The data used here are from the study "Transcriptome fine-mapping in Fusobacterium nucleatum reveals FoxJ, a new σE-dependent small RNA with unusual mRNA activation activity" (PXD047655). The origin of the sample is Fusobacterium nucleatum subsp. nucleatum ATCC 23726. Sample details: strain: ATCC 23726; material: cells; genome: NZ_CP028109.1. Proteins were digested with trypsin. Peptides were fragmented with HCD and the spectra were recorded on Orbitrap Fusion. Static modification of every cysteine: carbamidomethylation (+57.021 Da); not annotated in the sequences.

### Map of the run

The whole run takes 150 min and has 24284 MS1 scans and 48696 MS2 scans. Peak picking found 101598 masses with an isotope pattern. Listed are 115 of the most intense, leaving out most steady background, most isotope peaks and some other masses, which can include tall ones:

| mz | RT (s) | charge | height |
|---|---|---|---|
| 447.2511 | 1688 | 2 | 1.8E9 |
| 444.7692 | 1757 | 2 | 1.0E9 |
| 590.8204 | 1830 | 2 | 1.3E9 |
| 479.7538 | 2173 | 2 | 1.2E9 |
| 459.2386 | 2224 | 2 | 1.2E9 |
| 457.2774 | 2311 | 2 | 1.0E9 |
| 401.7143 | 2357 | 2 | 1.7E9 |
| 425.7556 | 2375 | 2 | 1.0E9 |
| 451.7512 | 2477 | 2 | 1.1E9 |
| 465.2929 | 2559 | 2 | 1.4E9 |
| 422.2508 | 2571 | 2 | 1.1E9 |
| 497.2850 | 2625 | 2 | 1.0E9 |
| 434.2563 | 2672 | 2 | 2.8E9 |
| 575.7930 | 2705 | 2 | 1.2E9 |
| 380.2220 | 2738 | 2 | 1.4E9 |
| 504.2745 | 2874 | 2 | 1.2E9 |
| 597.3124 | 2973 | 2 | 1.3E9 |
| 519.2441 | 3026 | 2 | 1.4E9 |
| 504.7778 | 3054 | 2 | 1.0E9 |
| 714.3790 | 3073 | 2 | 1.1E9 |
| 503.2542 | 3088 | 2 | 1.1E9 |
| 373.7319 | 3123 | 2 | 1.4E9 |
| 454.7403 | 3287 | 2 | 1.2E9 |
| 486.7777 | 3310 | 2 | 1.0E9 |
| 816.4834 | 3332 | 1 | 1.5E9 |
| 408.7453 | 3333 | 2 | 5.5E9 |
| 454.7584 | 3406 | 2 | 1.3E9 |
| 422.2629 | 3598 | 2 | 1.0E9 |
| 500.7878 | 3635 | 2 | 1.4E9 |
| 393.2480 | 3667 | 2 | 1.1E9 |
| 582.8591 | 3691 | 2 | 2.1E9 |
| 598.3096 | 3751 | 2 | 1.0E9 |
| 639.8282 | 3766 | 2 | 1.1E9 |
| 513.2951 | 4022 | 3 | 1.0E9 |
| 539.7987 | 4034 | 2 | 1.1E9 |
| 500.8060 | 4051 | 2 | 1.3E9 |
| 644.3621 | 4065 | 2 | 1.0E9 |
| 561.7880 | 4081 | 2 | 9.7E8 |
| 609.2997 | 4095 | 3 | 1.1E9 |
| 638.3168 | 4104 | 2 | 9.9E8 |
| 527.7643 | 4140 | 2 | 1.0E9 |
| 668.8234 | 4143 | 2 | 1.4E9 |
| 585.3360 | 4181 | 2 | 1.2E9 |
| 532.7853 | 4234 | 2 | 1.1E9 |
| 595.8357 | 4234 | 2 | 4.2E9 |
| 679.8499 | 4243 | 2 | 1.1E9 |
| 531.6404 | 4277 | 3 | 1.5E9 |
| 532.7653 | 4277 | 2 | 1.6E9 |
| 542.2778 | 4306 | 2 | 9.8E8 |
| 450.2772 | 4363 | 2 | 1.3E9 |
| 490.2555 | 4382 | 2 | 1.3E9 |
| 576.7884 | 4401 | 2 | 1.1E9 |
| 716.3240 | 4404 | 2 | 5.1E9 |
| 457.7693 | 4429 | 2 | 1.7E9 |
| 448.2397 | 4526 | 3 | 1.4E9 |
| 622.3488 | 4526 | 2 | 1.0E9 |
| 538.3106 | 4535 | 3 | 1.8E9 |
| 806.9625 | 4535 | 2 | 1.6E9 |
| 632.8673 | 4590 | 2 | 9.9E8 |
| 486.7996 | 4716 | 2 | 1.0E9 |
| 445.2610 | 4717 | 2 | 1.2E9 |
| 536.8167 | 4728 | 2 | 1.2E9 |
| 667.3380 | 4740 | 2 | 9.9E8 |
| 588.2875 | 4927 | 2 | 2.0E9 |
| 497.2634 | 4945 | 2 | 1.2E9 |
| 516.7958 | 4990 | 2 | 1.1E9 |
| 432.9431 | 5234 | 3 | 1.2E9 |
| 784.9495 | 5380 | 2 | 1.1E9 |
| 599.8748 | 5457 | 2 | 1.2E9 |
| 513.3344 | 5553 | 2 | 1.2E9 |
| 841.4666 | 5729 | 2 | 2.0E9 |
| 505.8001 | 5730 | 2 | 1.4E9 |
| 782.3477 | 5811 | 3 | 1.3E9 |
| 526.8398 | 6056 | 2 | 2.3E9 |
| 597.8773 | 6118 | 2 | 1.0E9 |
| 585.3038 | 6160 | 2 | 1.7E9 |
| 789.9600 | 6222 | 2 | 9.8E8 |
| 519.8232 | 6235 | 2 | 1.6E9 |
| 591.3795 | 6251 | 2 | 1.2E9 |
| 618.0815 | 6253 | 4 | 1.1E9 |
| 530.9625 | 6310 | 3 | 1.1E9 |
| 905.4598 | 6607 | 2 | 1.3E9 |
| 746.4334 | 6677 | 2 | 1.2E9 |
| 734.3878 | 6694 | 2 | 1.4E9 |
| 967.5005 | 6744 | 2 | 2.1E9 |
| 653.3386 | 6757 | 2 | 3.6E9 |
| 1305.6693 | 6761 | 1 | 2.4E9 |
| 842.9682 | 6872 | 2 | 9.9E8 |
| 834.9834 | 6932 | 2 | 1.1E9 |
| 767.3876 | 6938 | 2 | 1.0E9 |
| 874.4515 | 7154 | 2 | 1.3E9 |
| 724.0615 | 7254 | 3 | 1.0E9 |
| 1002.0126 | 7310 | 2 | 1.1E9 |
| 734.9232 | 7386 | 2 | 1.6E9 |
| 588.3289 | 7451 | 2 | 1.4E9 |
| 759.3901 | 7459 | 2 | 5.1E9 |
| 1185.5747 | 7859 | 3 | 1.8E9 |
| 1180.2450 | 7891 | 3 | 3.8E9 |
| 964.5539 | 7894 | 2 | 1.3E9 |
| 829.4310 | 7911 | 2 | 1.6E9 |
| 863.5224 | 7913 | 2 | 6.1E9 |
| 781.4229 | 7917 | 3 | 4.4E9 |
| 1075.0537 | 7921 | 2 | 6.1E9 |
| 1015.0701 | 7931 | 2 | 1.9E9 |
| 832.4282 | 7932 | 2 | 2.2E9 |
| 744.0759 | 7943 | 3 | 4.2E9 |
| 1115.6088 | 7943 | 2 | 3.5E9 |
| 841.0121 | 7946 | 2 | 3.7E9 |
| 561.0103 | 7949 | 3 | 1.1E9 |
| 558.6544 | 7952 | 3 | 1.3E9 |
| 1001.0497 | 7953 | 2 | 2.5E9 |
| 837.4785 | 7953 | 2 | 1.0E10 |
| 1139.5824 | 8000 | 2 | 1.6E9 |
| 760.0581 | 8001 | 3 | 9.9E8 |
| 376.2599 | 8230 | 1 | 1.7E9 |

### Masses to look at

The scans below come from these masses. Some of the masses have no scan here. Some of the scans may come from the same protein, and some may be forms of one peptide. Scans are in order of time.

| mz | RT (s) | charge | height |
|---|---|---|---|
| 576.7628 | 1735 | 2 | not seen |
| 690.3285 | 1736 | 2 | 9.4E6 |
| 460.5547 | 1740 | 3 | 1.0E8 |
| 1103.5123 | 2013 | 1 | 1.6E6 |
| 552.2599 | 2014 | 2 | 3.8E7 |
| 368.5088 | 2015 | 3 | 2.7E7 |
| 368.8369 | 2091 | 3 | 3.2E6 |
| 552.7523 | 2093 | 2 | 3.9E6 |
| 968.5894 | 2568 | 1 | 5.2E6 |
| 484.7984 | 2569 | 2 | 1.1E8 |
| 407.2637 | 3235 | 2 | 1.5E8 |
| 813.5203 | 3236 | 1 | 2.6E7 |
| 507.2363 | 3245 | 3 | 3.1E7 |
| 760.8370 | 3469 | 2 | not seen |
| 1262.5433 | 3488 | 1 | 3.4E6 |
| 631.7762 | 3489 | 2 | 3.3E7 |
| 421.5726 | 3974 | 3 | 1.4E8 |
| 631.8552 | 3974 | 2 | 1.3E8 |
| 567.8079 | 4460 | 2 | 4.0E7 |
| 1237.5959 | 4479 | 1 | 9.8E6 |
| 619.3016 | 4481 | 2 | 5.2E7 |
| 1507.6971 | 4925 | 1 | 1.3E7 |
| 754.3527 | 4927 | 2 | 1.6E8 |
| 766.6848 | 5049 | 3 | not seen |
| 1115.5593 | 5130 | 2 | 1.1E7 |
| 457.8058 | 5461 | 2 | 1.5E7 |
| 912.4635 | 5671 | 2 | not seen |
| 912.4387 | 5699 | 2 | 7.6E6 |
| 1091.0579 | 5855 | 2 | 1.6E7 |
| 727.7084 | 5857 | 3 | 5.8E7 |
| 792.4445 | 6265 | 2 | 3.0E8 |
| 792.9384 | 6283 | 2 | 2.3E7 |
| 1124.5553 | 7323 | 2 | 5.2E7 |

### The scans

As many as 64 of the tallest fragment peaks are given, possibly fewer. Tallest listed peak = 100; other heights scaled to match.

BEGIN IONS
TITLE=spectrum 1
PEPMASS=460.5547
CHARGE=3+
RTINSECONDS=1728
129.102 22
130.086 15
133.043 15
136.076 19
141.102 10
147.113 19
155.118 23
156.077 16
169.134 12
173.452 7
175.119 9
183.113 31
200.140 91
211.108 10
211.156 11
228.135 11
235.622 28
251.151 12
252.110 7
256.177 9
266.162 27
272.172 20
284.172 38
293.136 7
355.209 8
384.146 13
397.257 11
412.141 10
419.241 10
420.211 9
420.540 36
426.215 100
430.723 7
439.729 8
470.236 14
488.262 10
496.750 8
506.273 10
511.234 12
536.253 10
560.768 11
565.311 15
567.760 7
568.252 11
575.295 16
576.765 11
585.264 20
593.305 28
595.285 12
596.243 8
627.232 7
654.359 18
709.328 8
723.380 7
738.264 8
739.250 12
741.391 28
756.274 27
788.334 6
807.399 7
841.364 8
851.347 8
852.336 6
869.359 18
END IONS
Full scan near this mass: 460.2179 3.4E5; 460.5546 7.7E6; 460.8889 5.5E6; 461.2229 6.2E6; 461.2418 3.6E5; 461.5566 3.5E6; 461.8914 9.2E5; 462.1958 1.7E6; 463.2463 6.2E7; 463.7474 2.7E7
Hits: {"NLCGGHSGAEIHK": "high, 99%"}
Source protein: Cytosol non-specific dipeptidase (pepD, D5REV5)
Ions assigned:
y(1)-18: 129.102
y(1)-17: 130.086
immonium C(cam): 133.043
y(1): 147.113
a(2): 200.140
b(2)-17: 211.108
b(2): 228.135
internal GGH: 252.110
y(2)-18: 266.162
y(2): 284.172
y(3): 397.257
internal CGGH: 412.141
y(8)-18^2: 430.723
y(8)^2: 439.729
y(10)^2: 496.750
y(11)-18^2: 567.760
y(11)-17^2: 568.252
y(11)^2: 576.765
y(6): 654.359
y(7)-18: 723.380
y(7): 741.391

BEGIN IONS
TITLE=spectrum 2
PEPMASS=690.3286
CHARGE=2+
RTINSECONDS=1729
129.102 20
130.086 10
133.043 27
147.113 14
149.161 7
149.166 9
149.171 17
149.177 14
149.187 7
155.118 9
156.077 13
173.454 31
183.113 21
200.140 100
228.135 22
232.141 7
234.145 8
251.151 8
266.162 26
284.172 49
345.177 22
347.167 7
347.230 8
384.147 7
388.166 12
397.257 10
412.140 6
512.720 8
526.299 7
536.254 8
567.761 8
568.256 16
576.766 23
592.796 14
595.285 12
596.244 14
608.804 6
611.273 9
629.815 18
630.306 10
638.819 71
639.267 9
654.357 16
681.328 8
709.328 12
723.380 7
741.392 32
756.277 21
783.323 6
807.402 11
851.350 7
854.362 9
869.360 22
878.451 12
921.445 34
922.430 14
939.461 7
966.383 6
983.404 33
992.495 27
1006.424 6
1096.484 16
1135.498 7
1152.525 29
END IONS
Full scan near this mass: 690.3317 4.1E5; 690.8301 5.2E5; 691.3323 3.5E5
The same neutral mass as scan 1, at another charge and at about the same time. Recurring here: that scan's b(2), y(1), y(2), y(3), y(6), y(7) and y(11)^2.
Hits: {"NLCGGHSGAEIHK": "high, 99%"}
Source protein: Cytosol non-specific dipeptidase (pepD, D5REV5)
Ions assigned:
y(1)-18: 129.102
y(1)-17: 130.086
immonium C(cam): 133.043
y(1): 147.113
a(2): 200.140
b(2): 228.135
internal IH: 251.151
y(2)-18: 266.162
y(2): 284.172
b(3): 388.166
y(3): 397.257
internal CGGH: 412.140
y(4): 526.299
y(11)-18^2: 567.761
y(11)-17^2: 568.256
y(11)^2: 576.766
a(6): 611.273
b(6): 639.267
y(6): 654.357
p-18^2: 681.328
y(7)-18: 723.380
y(7): 741.392
b(8): 783.323
b(9): 854.362
y(8): 878.451
b(10)-17: 966.383
b(10): 983.404
y(10): 992.495
b(11): 1096.484
y(11)-17: 1135.498
y(11): 1152.525

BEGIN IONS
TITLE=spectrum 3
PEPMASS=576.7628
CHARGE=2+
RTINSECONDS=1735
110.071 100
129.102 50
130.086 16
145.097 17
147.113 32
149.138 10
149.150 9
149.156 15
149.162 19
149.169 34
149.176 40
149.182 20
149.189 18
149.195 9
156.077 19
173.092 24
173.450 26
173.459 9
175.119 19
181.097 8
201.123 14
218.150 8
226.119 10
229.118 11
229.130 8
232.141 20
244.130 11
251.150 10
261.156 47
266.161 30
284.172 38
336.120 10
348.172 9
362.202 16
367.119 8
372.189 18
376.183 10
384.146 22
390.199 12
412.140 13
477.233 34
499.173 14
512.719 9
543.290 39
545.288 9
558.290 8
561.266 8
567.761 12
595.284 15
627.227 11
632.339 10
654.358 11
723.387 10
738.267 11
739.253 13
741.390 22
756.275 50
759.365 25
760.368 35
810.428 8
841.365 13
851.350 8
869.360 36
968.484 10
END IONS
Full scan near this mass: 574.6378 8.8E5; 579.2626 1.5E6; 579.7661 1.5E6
Against scan 1, the neutral mass is about 227.13 Da lighter. Shared peaks include scan 1's y(1), y(2), y(6) and y(7).
Hits: {"CGGHSGAEIHK": "high, 99%"}
Source protein: Cytosol non-specific dipeptidase (pepD, D5REV5)
Ions assigned:
immonium H: 110.071
y(1)-18: 129.102
y(1)-17: 130.086
y(1): 147.113
y(2)-18: 266.161
y(2): 284.172
a(4): 384.146
b(4): 412.140
b(5): 499.173
p-18^2: 567.761
b(7): 627.227
y(6): 654.358
b(8)-18: 738.267
y(7): 741.390
b(8): 756.275
a(9): 841.365
b(9)-18: 851.350
b(9): 869.360

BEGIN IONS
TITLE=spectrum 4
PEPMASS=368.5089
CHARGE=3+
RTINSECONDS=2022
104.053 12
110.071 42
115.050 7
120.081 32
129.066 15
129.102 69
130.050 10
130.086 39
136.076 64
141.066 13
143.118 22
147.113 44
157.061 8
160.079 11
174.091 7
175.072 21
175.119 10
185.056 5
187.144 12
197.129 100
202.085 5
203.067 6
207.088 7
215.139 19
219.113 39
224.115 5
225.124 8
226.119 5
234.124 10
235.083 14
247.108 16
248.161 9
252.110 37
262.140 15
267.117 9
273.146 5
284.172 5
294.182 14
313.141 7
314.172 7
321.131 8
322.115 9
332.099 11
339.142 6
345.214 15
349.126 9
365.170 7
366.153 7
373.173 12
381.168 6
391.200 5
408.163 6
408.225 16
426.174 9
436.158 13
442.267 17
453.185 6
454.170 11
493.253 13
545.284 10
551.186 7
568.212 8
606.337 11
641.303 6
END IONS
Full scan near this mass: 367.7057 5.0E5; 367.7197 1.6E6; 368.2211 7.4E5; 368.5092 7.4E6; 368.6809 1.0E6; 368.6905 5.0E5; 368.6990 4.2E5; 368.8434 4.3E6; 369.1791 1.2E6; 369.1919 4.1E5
Hits: {"ELDSNHNFK": "high, 99%"}
Source protein: Cytosol non-specific dipeptidase (pepD, D5REV5)
Ions assigned:
immonium H: 110.071
immonium F: 120.081
y(1)-18: 129.102
y(1)-17: 130.086
y(1): 147.113
a(2): 215.139
b(2)-18: 225.124
y(4)^2: 273.146
y(2): 294.182
internal SNH-18: 321.131
internal SNH: 339.142
y(6)-17^2: 365.170
internal NHN: 366.153
y(3)-17: 391.200
y(3): 408.225
internal SNHN: 453.185
internal DSNH: 454.170
y(4): 545.284

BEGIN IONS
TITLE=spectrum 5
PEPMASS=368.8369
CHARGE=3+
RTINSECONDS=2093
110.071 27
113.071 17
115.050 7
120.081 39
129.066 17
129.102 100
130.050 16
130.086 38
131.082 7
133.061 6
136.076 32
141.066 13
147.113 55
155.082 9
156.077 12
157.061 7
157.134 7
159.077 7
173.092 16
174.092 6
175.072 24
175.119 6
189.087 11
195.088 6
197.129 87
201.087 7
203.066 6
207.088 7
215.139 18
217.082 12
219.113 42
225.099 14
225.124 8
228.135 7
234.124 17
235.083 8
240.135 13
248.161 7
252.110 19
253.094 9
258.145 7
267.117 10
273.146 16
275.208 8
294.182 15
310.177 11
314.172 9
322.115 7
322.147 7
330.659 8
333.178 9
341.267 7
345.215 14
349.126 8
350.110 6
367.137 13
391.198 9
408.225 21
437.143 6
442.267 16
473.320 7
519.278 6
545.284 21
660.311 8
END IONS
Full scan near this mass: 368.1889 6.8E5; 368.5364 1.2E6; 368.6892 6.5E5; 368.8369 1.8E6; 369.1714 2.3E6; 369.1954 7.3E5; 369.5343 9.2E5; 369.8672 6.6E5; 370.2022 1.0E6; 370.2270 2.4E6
Hits: {"ELDSDHNFK": "high, 99%"}
Source protein: Cytosol non-specific dipeptidase (pepD, D5REV5) (or a close relative)
Ions assigned:
immonium H: 110.071
immonium F: 120.081
y(1)-18: 129.102
y(1)-17: 130.086
y(1): 147.113
a(2): 215.139
b(2)-18: 225.124
y(4)^2: 273.146
y(2): 294.182
y(5)-17^2: 322.147
y(5)^2: 330.659
internal DHN: 367.137
y(3)-17: 391.198
y(3): 408.225
y(4): 545.284
y(5): 660.311

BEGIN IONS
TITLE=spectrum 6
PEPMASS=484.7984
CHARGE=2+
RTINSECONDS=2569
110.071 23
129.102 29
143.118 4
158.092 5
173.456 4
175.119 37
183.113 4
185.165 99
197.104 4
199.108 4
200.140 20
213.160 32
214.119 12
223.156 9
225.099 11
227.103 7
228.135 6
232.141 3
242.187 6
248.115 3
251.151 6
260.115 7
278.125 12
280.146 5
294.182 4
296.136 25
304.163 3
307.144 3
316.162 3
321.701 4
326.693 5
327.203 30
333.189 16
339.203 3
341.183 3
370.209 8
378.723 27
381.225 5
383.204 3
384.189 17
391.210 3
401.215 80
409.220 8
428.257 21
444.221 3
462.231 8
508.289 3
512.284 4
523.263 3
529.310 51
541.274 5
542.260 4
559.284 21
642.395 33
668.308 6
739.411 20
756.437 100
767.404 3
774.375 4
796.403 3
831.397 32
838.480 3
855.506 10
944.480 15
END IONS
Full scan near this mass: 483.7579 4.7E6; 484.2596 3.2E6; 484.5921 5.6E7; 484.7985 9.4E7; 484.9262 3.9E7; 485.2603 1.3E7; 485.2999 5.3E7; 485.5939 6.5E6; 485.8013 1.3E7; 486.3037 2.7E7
Hits: {"LVNLKPER": "high, 99%"}
Source protein: Cytosol non-specific dipeptidase (pepD, D5REV5)
Ions assigned:
y(1)-17: 158.092
y(1): 175.119
a(2): 185.165
internal PE-28: 199.108
internal NL-28: 200.140
b(2): 213.160
internal VN: 214.119
internal PE: 227.103
internal NL: 228.135
internal LK: 242.187
y(2): 304.163
y(5)^2: 321.701
b(3): 327.203
y(6)-17^2: 370.209
y(6)^2: 378.723
y(3)-18: 383.204
y(3)-17: 384.189
y(3): 401.215
y(7)^2: 428.257
y(4)-17: 512.284
y(4): 529.310
y(5): 642.395
y(6)-17: 739.411
y(6): 756.437
y(7)-17: 838.480
y(7): 855.506
Likely also present: VIASHIGTNPETGR/3 at m/z 484.59, with y(2) 232.141, y(3) 333.189, y(4) 462.231, b(5) 508.289, y(5) 559.284, y(7) 774.375, y(8) 831.397, y(9) 944.480

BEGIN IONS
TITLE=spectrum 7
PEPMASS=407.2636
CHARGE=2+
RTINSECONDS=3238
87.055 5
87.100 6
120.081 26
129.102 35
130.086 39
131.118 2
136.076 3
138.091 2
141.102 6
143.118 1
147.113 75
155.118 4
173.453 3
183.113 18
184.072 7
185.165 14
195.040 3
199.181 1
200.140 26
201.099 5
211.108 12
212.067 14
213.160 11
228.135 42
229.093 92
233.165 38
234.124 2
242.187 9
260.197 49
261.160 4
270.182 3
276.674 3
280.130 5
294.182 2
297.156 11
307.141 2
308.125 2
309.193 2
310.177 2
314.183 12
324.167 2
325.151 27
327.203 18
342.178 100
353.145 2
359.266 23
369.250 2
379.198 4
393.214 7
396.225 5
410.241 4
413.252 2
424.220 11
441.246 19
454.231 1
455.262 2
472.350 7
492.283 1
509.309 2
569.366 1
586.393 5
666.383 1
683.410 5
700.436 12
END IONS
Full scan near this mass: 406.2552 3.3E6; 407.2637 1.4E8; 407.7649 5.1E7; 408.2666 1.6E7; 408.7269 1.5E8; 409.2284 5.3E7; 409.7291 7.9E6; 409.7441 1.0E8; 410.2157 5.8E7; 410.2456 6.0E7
Hits: {"INNIVIK": "high, 99%"}
Source protein: Cytosol non-specific dipeptidase (pepD, D5REV5)
Ions assigned:
immonium N: 87.055
y(1)-18: 129.102
y(1)-17: 130.086
y(1): 147.113
internal IV-28: 185.165
a(2): 200.140
internal NN-28: 201.099
b(2)-17: 211.108
internal IV: 213.160
b(2): 228.135
internal NN: 229.093
y(2)-18: 242.187
y(2): 260.197
a(3): 314.183
b(3)-18: 324.167
b(3)-17: 325.151
internal NIV: 327.203
b(3): 342.178
y(3): 359.266
internal NNIV: 441.246
b(4): 455.262
y(4): 472.350
y(5)-17: 569.366
y(5): 586.393
y(6)-17: 683.410
y(6): 700.436

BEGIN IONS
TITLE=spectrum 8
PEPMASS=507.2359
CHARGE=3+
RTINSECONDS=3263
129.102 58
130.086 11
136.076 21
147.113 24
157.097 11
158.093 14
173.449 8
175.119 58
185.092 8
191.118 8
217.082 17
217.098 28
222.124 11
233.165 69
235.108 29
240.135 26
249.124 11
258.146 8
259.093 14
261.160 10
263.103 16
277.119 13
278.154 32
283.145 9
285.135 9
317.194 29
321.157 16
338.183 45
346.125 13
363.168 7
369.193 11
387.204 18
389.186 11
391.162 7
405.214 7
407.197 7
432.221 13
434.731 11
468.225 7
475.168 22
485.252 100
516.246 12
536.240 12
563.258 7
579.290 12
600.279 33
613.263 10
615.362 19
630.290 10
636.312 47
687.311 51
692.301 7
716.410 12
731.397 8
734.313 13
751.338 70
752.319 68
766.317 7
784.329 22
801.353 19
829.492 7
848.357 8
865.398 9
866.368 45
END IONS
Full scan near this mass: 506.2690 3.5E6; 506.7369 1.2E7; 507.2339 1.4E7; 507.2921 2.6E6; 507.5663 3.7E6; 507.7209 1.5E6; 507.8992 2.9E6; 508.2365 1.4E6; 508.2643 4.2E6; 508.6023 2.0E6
Hits: {"EKFENANSDFYR": "fairly high, 90%"}
Source protein: Cytosol non-specific dipeptidase (pepD, D5REV5)
Ions assigned:
immonium Y: 136.076
y(1)-17: 158.093
y(1): 175.119
b(2)-18: 240.135
b(2): 258.146
y(2)-17: 321.157
y(2): 338.183
b(3)-18: 387.204
internal FEN: 391.162
b(3): 405.214
y(3)-17: 468.225
y(3): 485.252
b(4)-18: 516.246
y(4): 600.279
b(5)-18: 630.290
y(5): 687.311
y(6)-17: 784.329
y(6): 801.353
Likely also present: FLSEEEMK/2 at m/z 506.74, with y(1) 147.113, b(2) 261.160, y(2) 278.154, y(3) 407.197, y(4) 536.240, y(6) 752.319, y(7) 865.398, b(7) 866.368

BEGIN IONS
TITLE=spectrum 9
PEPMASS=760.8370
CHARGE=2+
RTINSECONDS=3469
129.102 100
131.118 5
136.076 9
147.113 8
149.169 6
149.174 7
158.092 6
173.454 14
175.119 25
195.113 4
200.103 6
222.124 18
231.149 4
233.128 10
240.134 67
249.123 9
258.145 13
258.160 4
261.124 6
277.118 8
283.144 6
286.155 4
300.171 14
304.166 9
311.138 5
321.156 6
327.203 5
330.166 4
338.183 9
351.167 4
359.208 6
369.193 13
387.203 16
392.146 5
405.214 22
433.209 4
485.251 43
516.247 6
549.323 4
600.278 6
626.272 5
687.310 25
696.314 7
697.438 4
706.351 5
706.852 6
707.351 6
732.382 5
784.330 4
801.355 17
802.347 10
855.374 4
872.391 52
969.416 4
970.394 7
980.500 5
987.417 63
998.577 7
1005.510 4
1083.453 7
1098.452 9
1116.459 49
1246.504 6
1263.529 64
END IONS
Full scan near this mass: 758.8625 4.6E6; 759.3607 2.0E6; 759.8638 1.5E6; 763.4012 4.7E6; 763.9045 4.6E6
Against scan 8, the neutral mass is about 0.97 Da heavier. The peaks in common include scan 8's b(2), b(3), y(1), y(2), y(3), y(4), y(5) and y(6).
Hits: {"EKFEN(deam)ANSDFYR": "high, 99%"}
Source protein: Cytosol non-specific dipeptidase (pepD, D5REV5)
Ions assigned:
immonium Y: 136.076
y(1)-17: 158.092
y(1): 175.119
b(2)-18: 240.134
internal FE-28: 249.123
b(2): 258.145
internal FE: 277.118
internal FY-28: 283.144
internal FY: 311.138
y(2)-17: 321.156
y(2): 338.183
b(3)-18: 387.203
internal FEN(deam): 392.146
b(3): 405.214
y(3): 485.251
b(4)-18: 516.247
y(4): 600.278
y(5): 687.310
y(11)^2: 696.314
y(6)-17: 784.330
y(6): 801.355
y(7): 872.391
y(8)-18: 969.416
y(8)-17: 970.394
y(8): 987.417
y(9)-18: 1098.452
y(9): 1116.459
y(10)-17: 1246.504
y(10): 1263.529

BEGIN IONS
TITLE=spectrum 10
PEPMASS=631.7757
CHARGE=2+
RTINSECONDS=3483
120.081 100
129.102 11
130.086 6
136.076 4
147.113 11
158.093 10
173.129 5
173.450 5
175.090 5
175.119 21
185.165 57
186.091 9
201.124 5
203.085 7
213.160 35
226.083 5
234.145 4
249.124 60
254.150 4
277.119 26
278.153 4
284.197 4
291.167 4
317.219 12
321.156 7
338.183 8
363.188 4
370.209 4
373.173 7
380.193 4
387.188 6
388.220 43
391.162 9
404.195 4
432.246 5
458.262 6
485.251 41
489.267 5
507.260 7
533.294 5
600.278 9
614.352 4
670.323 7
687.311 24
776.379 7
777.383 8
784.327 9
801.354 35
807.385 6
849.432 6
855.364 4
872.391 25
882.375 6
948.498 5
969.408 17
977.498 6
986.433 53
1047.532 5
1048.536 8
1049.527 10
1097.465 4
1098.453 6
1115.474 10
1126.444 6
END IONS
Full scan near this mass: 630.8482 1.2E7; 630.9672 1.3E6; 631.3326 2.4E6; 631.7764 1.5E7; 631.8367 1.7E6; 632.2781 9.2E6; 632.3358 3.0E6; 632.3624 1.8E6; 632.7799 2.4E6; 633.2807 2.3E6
Compared with scan 8, the neutral mass is about 257.15 Da lighter. Shared peaks include scan 8's y(1), y(2), y(3), y(4), y(5) and y(6).
Hits: {"FENANSDFYR": "high, 99%"}
Source protein: Cytosol non-specific dipeptidase (pepD, D5REV5)
Ions assigned:
immonium F: 120.081
immonium Y: 136.076
y(1)-17: 158.093
y(1): 175.119
a(2): 249.124
b(2): 277.119
y(2)-17: 321.156
y(2): 338.183
b(3): 391.162
y(3): 485.251
y(4): 600.278
y(5): 687.311
y(6)-17: 784.327
y(6): 801.354
y(7)-17: 855.364
y(7): 872.391
y(8)-17: 969.408
y(8): 986.433
y(9)-18: 1097.465
y(9)-17: 1098.453
y(9): 1115.474
Likely also present: VLASLDTATPGSK/2 at m/z 630.35, with y(1) 147.113, b(2) 213.160, y(2) 234.145, b(3) 284.197, y(3) 291.167, y(4) 388.220, y(5) 489.267, y(8) 776.379, y(11) 1047.532

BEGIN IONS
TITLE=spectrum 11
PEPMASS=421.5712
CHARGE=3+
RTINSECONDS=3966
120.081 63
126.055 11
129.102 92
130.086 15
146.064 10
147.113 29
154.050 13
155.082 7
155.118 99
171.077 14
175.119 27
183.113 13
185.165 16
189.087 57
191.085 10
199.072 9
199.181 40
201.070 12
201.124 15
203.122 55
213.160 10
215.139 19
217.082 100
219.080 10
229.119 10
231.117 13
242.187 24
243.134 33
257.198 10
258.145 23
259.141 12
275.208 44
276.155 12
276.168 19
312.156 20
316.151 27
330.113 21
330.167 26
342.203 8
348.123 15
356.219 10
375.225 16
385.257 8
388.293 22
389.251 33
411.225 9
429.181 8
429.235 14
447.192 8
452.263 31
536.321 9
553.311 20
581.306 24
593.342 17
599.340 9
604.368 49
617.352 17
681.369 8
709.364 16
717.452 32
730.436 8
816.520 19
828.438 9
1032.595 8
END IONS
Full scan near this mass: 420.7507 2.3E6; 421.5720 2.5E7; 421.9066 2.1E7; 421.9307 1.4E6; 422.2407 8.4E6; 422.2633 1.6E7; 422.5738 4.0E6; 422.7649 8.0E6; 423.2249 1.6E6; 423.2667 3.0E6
Hits: {"VMSEVISEIKK": "high, 99%"}
Source protein: Cytosol non-specific dipeptidase (pepD, D5REV5)
Ions assigned:
y(1)-18: 129.102
y(1)-17: 130.086
y(1): 147.113
a(2): 203.122
b(2): 231.117
y(2)-18: 257.198
y(2): 275.208
internal ISE-18: 312.156
internal SEV: 316.151
internal MSE-18: 330.113
internal ISE: 330.167
internal EVI: 342.203
internal MSE: 348.123
y(3): 388.293
b(4)-18: 429.181
internal SEVI: 429.235
b(4): 447.192
y(5): 604.368
y(6): 717.452
y(7): 816.520
y(9): 1032.595

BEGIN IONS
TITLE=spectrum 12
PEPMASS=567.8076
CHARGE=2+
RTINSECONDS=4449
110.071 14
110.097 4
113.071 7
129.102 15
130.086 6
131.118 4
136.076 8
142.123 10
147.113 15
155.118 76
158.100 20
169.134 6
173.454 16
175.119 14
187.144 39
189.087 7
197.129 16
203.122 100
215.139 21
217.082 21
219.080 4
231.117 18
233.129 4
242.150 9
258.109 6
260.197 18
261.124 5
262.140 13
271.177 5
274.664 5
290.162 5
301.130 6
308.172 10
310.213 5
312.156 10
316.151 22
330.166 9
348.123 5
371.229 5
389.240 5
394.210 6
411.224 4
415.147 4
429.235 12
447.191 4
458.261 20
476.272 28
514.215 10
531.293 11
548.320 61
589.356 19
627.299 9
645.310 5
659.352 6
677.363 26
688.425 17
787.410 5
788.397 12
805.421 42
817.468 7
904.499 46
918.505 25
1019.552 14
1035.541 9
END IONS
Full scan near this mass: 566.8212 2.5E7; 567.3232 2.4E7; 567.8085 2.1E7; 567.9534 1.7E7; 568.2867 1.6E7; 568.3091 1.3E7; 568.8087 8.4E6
Compared with scan 11, the neutral mass is about 128.09 Da lighter. The peaks in common include scan 11's b(2), b(4) and y(1). Shifted by that mass: that scan's y(3) to 260.197 (y(2) here), y(5) to 476.272 (y(4) here), y(6) to 589.356 (y(5) here), y(7) to 688.425 (y(6) here), y(9) to 904.499 (y(8) here).
Hits: {"VMSEVISEIK": "high, 99%"}
Source protein: Cytosol non-specific dipeptidase (pepD, D5REV5)
Ions assigned:
y(1)-18: 129.102
y(1)-17: 130.086
y(1): 147.113
a(2): 203.122
b(2): 231.117
y(2): 260.197
internal ISE-18: 312.156
internal SEV: 316.151
internal ISE: 330.166
internal MSE: 348.123
y(3)-18: 371.229
y(3): 389.240
internal SEVI: 429.235
b(4): 447.191
y(4)-18: 458.261
y(4): 476.272
y(5): 589.356
y(6): 688.425
y(7): 817.468
y(8): 904.499
y(9): 1035.541
Likely also present: ITIQEPYIR/2 at m/z 566.82, with y(1) 175.119, b(2) 215.139, y(4) 548.320, y(5) 677.363, y(6) 805.421, y(7) 918.505, y(8) 1019.552

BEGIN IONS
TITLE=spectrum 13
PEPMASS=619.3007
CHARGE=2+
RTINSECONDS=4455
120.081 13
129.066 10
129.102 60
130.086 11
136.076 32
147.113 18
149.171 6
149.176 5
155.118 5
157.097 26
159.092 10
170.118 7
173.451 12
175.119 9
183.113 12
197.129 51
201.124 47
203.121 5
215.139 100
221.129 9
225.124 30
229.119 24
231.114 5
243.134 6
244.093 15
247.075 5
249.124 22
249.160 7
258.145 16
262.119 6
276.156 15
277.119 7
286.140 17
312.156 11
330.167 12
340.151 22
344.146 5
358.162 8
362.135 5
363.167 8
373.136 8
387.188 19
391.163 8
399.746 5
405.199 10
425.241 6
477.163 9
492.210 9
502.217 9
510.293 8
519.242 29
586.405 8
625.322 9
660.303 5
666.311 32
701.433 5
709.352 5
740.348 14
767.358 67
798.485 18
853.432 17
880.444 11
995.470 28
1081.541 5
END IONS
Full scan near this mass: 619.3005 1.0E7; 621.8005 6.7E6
Hits: {"EIDITFNEEK": "high, 99%"}
Source protein: Cytosol non-specific dipeptidase (pepD, D5REV5)
Ions assigned:
immonium F: 120.081
y(1)-18: 129.102
y(1)-17: 130.086
y(1): 147.113
internal ID-28: 201.124
a(2): 215.139
internal TF-28: 221.129
b(2)-18: 225.124
internal ID: 229.119
internal TF-18: 231.114
b(2): 243.134
internal NE: 244.093
internal TF: 249.124
y(2)-18: 258.145
internal FN: 262.119
y(2): 276.156
a(3): 330.167
b(3)-18: 340.151
b(3): 358.162
internal TFN: 363.167
internal NEE: 373.136
y(3)-18: 387.188
internal FNE: 391.163
y(3): 405.199
internal TFNE: 492.210
y(4)-17: 502.217
y(4): 519.242
y(5): 666.311
y(6): 767.358
y(7): 880.444
y(8): 995.470

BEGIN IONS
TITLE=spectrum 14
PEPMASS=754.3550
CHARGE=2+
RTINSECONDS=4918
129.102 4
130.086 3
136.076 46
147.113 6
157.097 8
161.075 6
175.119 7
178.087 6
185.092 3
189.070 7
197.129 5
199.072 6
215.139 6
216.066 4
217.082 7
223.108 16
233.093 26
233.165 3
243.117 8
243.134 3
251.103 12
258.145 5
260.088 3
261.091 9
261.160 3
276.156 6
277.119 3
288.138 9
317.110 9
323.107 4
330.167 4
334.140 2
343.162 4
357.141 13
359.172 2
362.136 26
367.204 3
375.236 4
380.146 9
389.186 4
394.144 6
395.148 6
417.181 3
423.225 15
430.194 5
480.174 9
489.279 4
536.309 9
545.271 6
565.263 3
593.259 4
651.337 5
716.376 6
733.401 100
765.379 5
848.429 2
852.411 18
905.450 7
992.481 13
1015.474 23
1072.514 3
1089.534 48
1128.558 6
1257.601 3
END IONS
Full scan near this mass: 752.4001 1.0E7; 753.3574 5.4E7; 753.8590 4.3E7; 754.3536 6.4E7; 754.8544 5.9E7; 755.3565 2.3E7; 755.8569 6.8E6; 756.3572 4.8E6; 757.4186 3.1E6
Hits: {"YSEIYSNDLFEK": "high, 99%"}
Source protein: Cytosol non-specific dipeptidase (pepD, D5REV5)
Ions assigned:
y(1)-18: 129.102
y(1)-17: 130.086
immonium Y: 136.076
y(1): 147.113
a(2): 223.108
b(2)-18: 233.093
b(2): 251.103
y(2)-18: 258.145
y(2): 276.156
internal SND: 317.110
internal SEI: 330.167
internal NDL: 343.162
b(3)-18: 362.136
b(3): 380.146
y(3): 423.225
internal SNDL: 430.194
internal YSND: 480.174
y(4): 536.309
y(5): 651.337
y(6): 765.379
y(7): 852.411
y(8): 1015.474
y(9): 1128.558
y(10): 1257.601
Likely also present: VGMEPSGDPFNSIR/2 at m/z 753.36, with b(2) 157.097, y(1) 175.119, b(3) 288.138, y(3) 375.236, b(4) 417.181, y(4) 489.279, y(6) 733.401, y(7) 848.429, y(8) 905.450, y(9) 992.481, y(10) 1089.534

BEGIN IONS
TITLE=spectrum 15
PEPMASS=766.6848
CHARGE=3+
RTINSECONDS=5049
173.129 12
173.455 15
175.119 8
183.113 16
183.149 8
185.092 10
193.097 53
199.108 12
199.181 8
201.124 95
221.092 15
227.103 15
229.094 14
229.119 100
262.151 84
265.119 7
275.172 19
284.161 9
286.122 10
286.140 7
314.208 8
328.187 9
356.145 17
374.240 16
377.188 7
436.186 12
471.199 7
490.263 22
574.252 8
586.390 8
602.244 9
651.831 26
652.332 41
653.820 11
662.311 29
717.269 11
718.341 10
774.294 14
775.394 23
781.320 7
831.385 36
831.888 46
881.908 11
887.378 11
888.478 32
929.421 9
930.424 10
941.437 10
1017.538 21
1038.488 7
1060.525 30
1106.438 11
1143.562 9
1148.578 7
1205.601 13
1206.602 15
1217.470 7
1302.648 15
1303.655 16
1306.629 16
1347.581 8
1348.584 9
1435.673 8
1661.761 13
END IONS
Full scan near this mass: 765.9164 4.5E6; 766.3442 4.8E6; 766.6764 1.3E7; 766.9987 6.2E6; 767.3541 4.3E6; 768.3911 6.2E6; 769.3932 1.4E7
Hits: {"GYENSDGIILQGHMDMVCEK at M+2": "low, 60%"}
Source protein: Cytosol non-specific dipeptidase (pepD, D5REV5), if the peptide is right
Ions assigned:
a(2): 193.097
b(2): 221.092
y(3): 436.186
y(6): 781.320
y(9): 1106.438
y(10)-17: 1217.470
y(11): 1347.581
y(11) 13C: 1348.584

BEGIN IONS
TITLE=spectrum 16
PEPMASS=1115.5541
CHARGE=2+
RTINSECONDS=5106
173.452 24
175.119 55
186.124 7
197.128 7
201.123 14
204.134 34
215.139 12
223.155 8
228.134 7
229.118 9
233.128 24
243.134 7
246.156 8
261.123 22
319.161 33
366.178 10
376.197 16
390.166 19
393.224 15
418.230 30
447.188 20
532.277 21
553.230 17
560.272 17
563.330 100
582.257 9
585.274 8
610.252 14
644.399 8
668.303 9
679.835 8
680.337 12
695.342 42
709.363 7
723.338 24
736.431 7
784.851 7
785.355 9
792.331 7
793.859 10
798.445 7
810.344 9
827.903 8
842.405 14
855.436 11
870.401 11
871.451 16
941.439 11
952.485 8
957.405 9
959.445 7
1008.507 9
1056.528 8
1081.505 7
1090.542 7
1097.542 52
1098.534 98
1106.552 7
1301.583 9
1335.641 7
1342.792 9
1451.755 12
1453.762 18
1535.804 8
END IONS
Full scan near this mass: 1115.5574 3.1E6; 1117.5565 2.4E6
Hits: {"ELDSNHNFKTDGIDLIVDGK": "fairly high, 90%"}
Source protein: Cytosol non-specific dipeptidase (pepD, D5REV5)
Ions assigned:
y(2)-18: 186.124
y(2): 204.134
a(2): 215.139
b(2): 243.134
y(3): 319.161
y(4): 418.230
y(6): 644.399
b(14)-18^2: 784.851
b(14)-18^2 13C: 785.355
b(7)-18: 792.331
b(14)^2: 793.859
b(7): 810.344
b(8): 957.405
p-18^2: 1106.552
b(11): 1301.583

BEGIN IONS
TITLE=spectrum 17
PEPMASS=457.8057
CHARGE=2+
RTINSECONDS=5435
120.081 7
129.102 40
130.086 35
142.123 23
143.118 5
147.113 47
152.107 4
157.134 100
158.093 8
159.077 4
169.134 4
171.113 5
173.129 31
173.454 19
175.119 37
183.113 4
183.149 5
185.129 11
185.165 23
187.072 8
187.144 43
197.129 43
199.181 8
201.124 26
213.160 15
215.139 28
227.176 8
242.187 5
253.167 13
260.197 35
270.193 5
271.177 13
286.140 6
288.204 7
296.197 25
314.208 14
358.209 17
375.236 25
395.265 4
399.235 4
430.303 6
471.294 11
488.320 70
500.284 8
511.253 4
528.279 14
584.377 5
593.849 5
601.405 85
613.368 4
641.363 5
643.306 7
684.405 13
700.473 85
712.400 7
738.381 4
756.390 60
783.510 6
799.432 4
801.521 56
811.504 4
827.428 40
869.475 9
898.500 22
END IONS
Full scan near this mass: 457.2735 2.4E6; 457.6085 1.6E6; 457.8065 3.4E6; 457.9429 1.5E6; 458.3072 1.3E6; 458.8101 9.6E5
Hits: {"ITVIISLR": "low, 50%", "ITVILSLR": "low, 50%"}
Source protein: Cytosol non-specific dipeptidase (pepD, D5REV5)
Ions assigned (first sequence):
y(1)-17: 158.093
internal TV-28: 173.129
y(1): 175.119
internal TV-18: 183.113
internal VI-28: 185.165
a(2): 187.144
b(2)-18: 197.129
internal II-28: 199.181
internal TV: 201.124
internal VI: 213.160
b(2): 215.139
internal II: 227.176
y(2)-18: 270.193
y(2)-17: 271.177
y(2): 288.204
b(3)-18: 296.197
b(3): 314.208
y(3)-17: 358.209
y(3): 375.236
y(4)-17: 471.294
y(4): 488.320
y(5)-17: 584.377
y(5): 601.405
y(6): 700.473
y(7)-18: 783.510
y(7): 801.521

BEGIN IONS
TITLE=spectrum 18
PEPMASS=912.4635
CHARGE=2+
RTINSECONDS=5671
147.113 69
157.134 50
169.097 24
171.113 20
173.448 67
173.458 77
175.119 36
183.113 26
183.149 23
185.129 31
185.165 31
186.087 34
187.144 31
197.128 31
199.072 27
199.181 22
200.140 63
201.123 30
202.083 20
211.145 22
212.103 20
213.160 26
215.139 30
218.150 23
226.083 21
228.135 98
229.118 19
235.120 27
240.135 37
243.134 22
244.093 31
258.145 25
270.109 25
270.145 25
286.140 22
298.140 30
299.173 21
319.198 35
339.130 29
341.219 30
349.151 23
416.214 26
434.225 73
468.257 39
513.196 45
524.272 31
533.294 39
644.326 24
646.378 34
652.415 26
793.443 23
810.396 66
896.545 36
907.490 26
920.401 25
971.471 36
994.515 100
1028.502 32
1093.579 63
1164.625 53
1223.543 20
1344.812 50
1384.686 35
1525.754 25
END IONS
Hits: {"ESANEKAVSNFLVDTAK at M+1": "high, 99%"}
Source protein: a variant or close relative of Cytosol non-specific dipeptidase (pepD, D5REV5)
Ions assigned:
y(1): 147.113
b(2)-18: 199.072
y(2)-18: 200.140
y(2)-17: 201.123
y(2): 218.150
internal AVS-18: 240.135
internal AVS: 258.145
b(3)-18: 270.109
y(3): 319.198
internal SNF: 349.151
y(4)-18: 416.214
y(4): 434.225
b(5)-18: 513.196
y(5): 533.294
y(6): 646.378
y(7): 793.443
y(8): 907.490
y(9): 994.515
y(11): 1164.625

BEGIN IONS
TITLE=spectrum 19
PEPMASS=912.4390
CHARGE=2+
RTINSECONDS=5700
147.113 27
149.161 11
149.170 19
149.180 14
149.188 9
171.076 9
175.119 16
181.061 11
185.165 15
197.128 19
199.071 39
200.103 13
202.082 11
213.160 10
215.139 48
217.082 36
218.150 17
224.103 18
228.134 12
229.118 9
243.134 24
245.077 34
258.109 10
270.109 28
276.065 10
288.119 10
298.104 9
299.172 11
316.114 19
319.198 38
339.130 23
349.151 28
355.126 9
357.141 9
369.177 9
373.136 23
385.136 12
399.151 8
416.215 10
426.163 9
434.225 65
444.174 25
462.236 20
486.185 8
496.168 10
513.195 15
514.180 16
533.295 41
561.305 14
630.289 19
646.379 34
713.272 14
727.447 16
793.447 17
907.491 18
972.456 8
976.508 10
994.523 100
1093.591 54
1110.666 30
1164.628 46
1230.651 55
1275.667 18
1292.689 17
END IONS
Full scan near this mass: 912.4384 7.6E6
Hits: {"ESANEQAVSNFLVDTAK at M+1": "fairly high, 90%"}
Source protein: Cytosol non-specific dipeptidase (pepD, D5REV5)
Ions assigned:
y(1): 147.113
internal LV-28: 185.165
b(2)-18: 199.071
internal QA: 200.103
internal SN: 202.082
internal LV: 213.160
b(2): 217.082
y(2): 218.150
internal EQ: 258.109
b(3)-18: 270.109
b(3): 288.119
internal QAV: 299.172
y(3): 319.198
internal SNF: 349.151
b(4)-17: 385.136
y(4)-18: 416.215
y(4): 434.225
internal SNFL: 462.236
b(5)-18: 513.195
b(5)-17: 514.180
y(5): 533.295
y(6): 646.379
b(7)-17: 713.272
y(7): 793.447
y(8): 907.491
y(9)-18: 976.508
y(9): 994.523
y(10): 1093.591
y(11): 1164.628
y(12)-17: 1275.667
y(12): 1292.689

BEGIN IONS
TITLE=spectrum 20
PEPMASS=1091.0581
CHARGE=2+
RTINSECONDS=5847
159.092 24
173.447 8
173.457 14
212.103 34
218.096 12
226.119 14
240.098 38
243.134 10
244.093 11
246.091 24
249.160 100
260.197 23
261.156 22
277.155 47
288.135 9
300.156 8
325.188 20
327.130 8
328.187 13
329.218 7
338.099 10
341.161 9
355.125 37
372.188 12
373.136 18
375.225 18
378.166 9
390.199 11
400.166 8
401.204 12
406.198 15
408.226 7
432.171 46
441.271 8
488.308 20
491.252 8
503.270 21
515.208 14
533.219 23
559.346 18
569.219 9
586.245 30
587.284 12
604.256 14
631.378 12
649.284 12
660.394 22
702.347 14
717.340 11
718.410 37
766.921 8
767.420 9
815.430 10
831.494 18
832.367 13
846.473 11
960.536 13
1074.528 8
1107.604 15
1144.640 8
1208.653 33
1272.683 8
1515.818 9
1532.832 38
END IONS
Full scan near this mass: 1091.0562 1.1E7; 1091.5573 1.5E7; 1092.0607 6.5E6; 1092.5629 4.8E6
Hits: {"YIEQDPNITFEISKLENK": "high, 99%"}
Source protein: Cytosol non-specific dipeptidase (pepD, D5REV5)
Ions assigned:
a(2): 249.160
y(2): 261.156
b(2): 277.155
internal PNI: 325.188
internal DPN: 327.130
internal ISK: 329.218
internal EQD-18: 355.125
y(3)-18: 372.188
internal EQD: 373.136
internal TFE: 378.166
y(3): 390.199
b(3): 406.198
internal ITFE: 491.252
y(5): 631.378
b(5): 649.284
internal PNITFE: 702.347
y(6): 718.410
y(13)^2: 766.921
y(13)^2 13C: 767.420
y(14)-18^2: 815.430
y(7): 831.494
y(8): 960.536
y(9): 1107.604
y(10): 1208.653
y(13)-17: 1515.818
y(13): 1532.832

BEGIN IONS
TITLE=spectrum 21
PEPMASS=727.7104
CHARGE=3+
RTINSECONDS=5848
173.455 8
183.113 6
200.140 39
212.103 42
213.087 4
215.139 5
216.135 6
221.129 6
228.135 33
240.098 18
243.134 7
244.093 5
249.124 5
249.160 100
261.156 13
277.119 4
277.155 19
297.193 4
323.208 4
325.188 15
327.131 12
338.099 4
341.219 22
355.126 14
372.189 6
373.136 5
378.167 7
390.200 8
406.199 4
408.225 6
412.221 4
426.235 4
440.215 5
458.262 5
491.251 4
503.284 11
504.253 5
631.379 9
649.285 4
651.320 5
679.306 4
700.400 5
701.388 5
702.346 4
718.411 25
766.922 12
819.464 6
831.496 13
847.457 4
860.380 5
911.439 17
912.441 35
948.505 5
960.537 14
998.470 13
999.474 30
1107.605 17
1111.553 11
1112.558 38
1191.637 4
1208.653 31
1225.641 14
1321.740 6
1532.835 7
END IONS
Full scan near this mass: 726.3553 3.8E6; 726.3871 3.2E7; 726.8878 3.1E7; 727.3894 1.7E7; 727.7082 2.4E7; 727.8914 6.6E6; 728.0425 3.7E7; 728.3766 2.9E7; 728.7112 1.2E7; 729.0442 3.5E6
Same neutral mass as scan 20, at another charge and at about the same time. Recurring here: scan 20's y(5), y(6), y(7), y(8), y(9), y(10), y(13) and y(13)^2.
Hits: {"YIEQDPNITFEISKLENK": "high, 99%"}
Source protein: Cytosol non-specific dipeptidase (pepD, D5REV5)
Ions assigned:
a(2): 249.160
y(2): 261.156
b(2): 277.155
internal PNI: 325.188
internal DPN: 327.131
internal EQD-18: 355.126
y(3)-18: 372.189
internal EQD: 373.136
internal TFE: 378.167
y(3): 390.200
b(3): 406.199
internal PNIT: 426.235
internal DPNI: 440.215
internal EISK: 458.262
internal ITFE: 491.251
y(4): 503.284
y(5): 631.379
b(5): 649.285
y(6)-18: 700.400
y(6)-17: 701.388
internal PNITFE: 702.346
y(6): 718.411
y(13)^2: 766.922
y(7): 831.496
b(7): 860.380
y(8): 960.537
y(9): 1107.605
y(10)-17: 1191.637
y(10): 1208.653
y(11): 1321.740
y(13): 1532.835
Likely also present: NLILSPYFSAGNR/2 at m/z 726.39, with b(2) 228.135, b(3) 341.219, y(5) 504.253, y(6) 651.320, y(8) 911.439, y(9) 998.470, y(10) 1111.553

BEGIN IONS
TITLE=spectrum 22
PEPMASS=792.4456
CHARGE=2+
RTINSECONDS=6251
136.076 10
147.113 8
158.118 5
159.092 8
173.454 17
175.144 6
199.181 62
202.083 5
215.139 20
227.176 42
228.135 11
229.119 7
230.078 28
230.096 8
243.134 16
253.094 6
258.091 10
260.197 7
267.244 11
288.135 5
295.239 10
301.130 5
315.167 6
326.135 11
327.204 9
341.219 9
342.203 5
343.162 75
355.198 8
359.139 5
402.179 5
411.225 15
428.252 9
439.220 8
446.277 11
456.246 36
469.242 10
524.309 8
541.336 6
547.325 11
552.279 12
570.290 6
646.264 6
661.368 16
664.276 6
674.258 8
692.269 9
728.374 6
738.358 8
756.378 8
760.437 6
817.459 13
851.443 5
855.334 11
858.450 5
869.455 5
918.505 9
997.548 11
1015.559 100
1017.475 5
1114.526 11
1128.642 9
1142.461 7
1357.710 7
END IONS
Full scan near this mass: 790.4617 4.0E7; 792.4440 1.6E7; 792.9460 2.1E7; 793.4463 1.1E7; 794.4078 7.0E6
Hits: {"ILNDLPTGVNTWLK": "low, 50%", "LLNDLPTGVNTWLK": "low, 50%"}
Source protein: Cytosol non-specific dipeptidase (pepD, D5REV5)
Ions assigned (first sequence):
y(1): 147.113
immonium W: 159.092
a(2): 199.181
internal ND-28: 202.083
b(2): 227.176
internal LN: 228.135
internal DL: 229.119
internal ND: 230.078
y(2): 260.197
internal TW: 288.135
internal VNT: 315.167
b(3): 341.219
internal LND: 343.162
internal PTGV: 355.198
internal NTW: 402.179
a(4): 428.252
b(4)-17: 439.220
y(3): 446.277
b(4): 456.246
internal PTGVN: 469.242
y(4): 547.325
internal PTGVNT: 570.290
y(5): 661.368
y(6): 760.437
y(7): 817.459
y(8): 918.505
y(9)-18: 997.548
y(9): 1015.559
y(10): 1128.642
y(12): 1357.710

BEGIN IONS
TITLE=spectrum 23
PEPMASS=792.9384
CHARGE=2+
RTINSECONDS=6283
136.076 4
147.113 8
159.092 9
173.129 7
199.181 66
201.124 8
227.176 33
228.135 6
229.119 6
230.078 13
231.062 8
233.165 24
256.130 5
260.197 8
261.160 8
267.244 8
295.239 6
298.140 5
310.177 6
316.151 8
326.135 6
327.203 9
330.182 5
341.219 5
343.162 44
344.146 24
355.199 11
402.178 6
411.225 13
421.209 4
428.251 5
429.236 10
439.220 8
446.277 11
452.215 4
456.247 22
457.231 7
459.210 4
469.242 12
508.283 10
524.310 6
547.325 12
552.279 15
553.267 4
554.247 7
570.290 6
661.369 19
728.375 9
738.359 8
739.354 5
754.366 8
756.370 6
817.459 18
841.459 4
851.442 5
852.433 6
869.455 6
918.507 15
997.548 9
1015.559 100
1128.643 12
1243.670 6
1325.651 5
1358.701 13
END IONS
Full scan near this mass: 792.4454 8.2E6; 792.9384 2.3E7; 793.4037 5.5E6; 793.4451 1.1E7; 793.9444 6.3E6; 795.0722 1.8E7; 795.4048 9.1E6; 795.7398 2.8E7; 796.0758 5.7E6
Hits: {"ILN(deam)DLPTGVNTWLK": "medium, 65%", "ILNDLPTGVNTWLK at M+1": "very low, 25%", "LLN(deam)DLPTGVNTWLK": "very low, 5%"}
Source protein: Cytosol non-specific dipeptidase (pepD, D5REV5)
Ions assigned (first sequence):
y(1): 147.113
immonium W: 159.092
a(2): 199.181
internal LN(deam)-28: 201.124
b(2): 227.176
internal LN(deam): 229.119
internal N(deam)D: 231.062
internal PTG: 256.130
y(2): 260.197
internal LN(deam)D: 344.146
internal PTGV: 355.199
internal NTW: 402.178
a(4): 429.236
b(4)-18: 439.220
y(3): 446.277
b(4): 457.231
internal PTGVN: 469.242
y(9)^2: 508.283
y(4): 547.325
internal PTGVNT: 570.290
y(5): 661.369
y(7): 817.459
y(8): 918.507
y(9)-18: 997.548
y(9): 1015.559
y(10): 1128.643
y(11): 1243.670
y(12): 1358.701

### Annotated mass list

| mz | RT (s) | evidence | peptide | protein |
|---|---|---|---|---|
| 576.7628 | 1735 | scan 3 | CGGHSGAEIHK | pepD |
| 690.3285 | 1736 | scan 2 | NLCGGHSGAEIHK | pepD |
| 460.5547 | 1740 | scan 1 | NLCGGHSGAEIHK | pepD |
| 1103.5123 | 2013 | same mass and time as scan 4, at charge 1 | ELDSNHNFK | pepD |
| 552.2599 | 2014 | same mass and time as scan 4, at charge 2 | ELDSNHNFK | pepD |
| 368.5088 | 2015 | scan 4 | ELDSNHNFK | pepD |
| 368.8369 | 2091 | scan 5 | ELDSDHNFK | pepD (or a close relative) |
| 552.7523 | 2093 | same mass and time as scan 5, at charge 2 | ELDSDHNFK | pepD (or a close relative) |
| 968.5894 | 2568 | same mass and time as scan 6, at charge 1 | LVNLKPER | pepD |
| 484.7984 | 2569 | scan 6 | LVNLKPER | pepD |
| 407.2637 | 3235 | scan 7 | INNIVIK | pepD |
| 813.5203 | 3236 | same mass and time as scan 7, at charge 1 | INNIVIK | pepD |
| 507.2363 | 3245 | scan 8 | EKFENANSDFYR | pepD |
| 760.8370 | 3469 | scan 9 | EKFEN(deam)ANSDFYR | pepD |
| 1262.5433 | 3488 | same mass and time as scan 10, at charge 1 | FENANSDFYR | pepD |
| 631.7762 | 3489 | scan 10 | FENANSDFYR | pepD |
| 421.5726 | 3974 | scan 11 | VMSEVISEIKK | pepD |
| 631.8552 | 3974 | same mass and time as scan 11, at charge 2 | VMSEVISEIKK | pepD |
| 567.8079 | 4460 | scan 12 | VMSEVISEIK | pepD |
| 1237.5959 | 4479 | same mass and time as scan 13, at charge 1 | EIDITFNEEK | pepD |
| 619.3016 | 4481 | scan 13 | EIDITFNEEK | pepD |
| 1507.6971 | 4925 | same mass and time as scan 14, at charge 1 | YSEIYSNDLFEK | pepD |
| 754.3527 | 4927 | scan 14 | YSEIYSNDLFEK | pepD |
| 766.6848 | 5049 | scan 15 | GYENSDGIILQGHMDMVCEK at M+2 (uncertain) | pepD, if the peptide is right |
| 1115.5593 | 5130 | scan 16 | ELDSNHNFKTDGIDLIVDGK | pepD |
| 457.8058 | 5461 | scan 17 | ITVIISLR (I or L uncertain) | pepD |
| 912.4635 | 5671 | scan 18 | ESANEKAVSNFLVDTAK at M+1 | a variant or close relative of pepD |
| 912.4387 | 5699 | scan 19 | ESANEQAVSNFLVDTAK at M+1 | pepD |
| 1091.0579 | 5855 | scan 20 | YIEQDPNITFEISKLENK | pepD |
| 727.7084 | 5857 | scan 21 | YIEQDPNITFEISKLENK | pepD |
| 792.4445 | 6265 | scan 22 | ILNDLPTGVNTWLK (I or L uncertain) | pepD |
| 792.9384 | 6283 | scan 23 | ILN(deam)DLPTGVNTWLK (I or L uncertain) | pepD |
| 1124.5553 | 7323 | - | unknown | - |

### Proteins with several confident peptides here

- Scans 1, 2, 3, 4, 5, 6, 7, 8, 9, 10, 11, 12, 13, 14, 16, 17, 18, 19, 20, 21, 22 and 23: 18 peptides of Cytosol non-specific dipeptidase (pepD, D5REV5) or of its close relatives. Scan 15 may belong here too.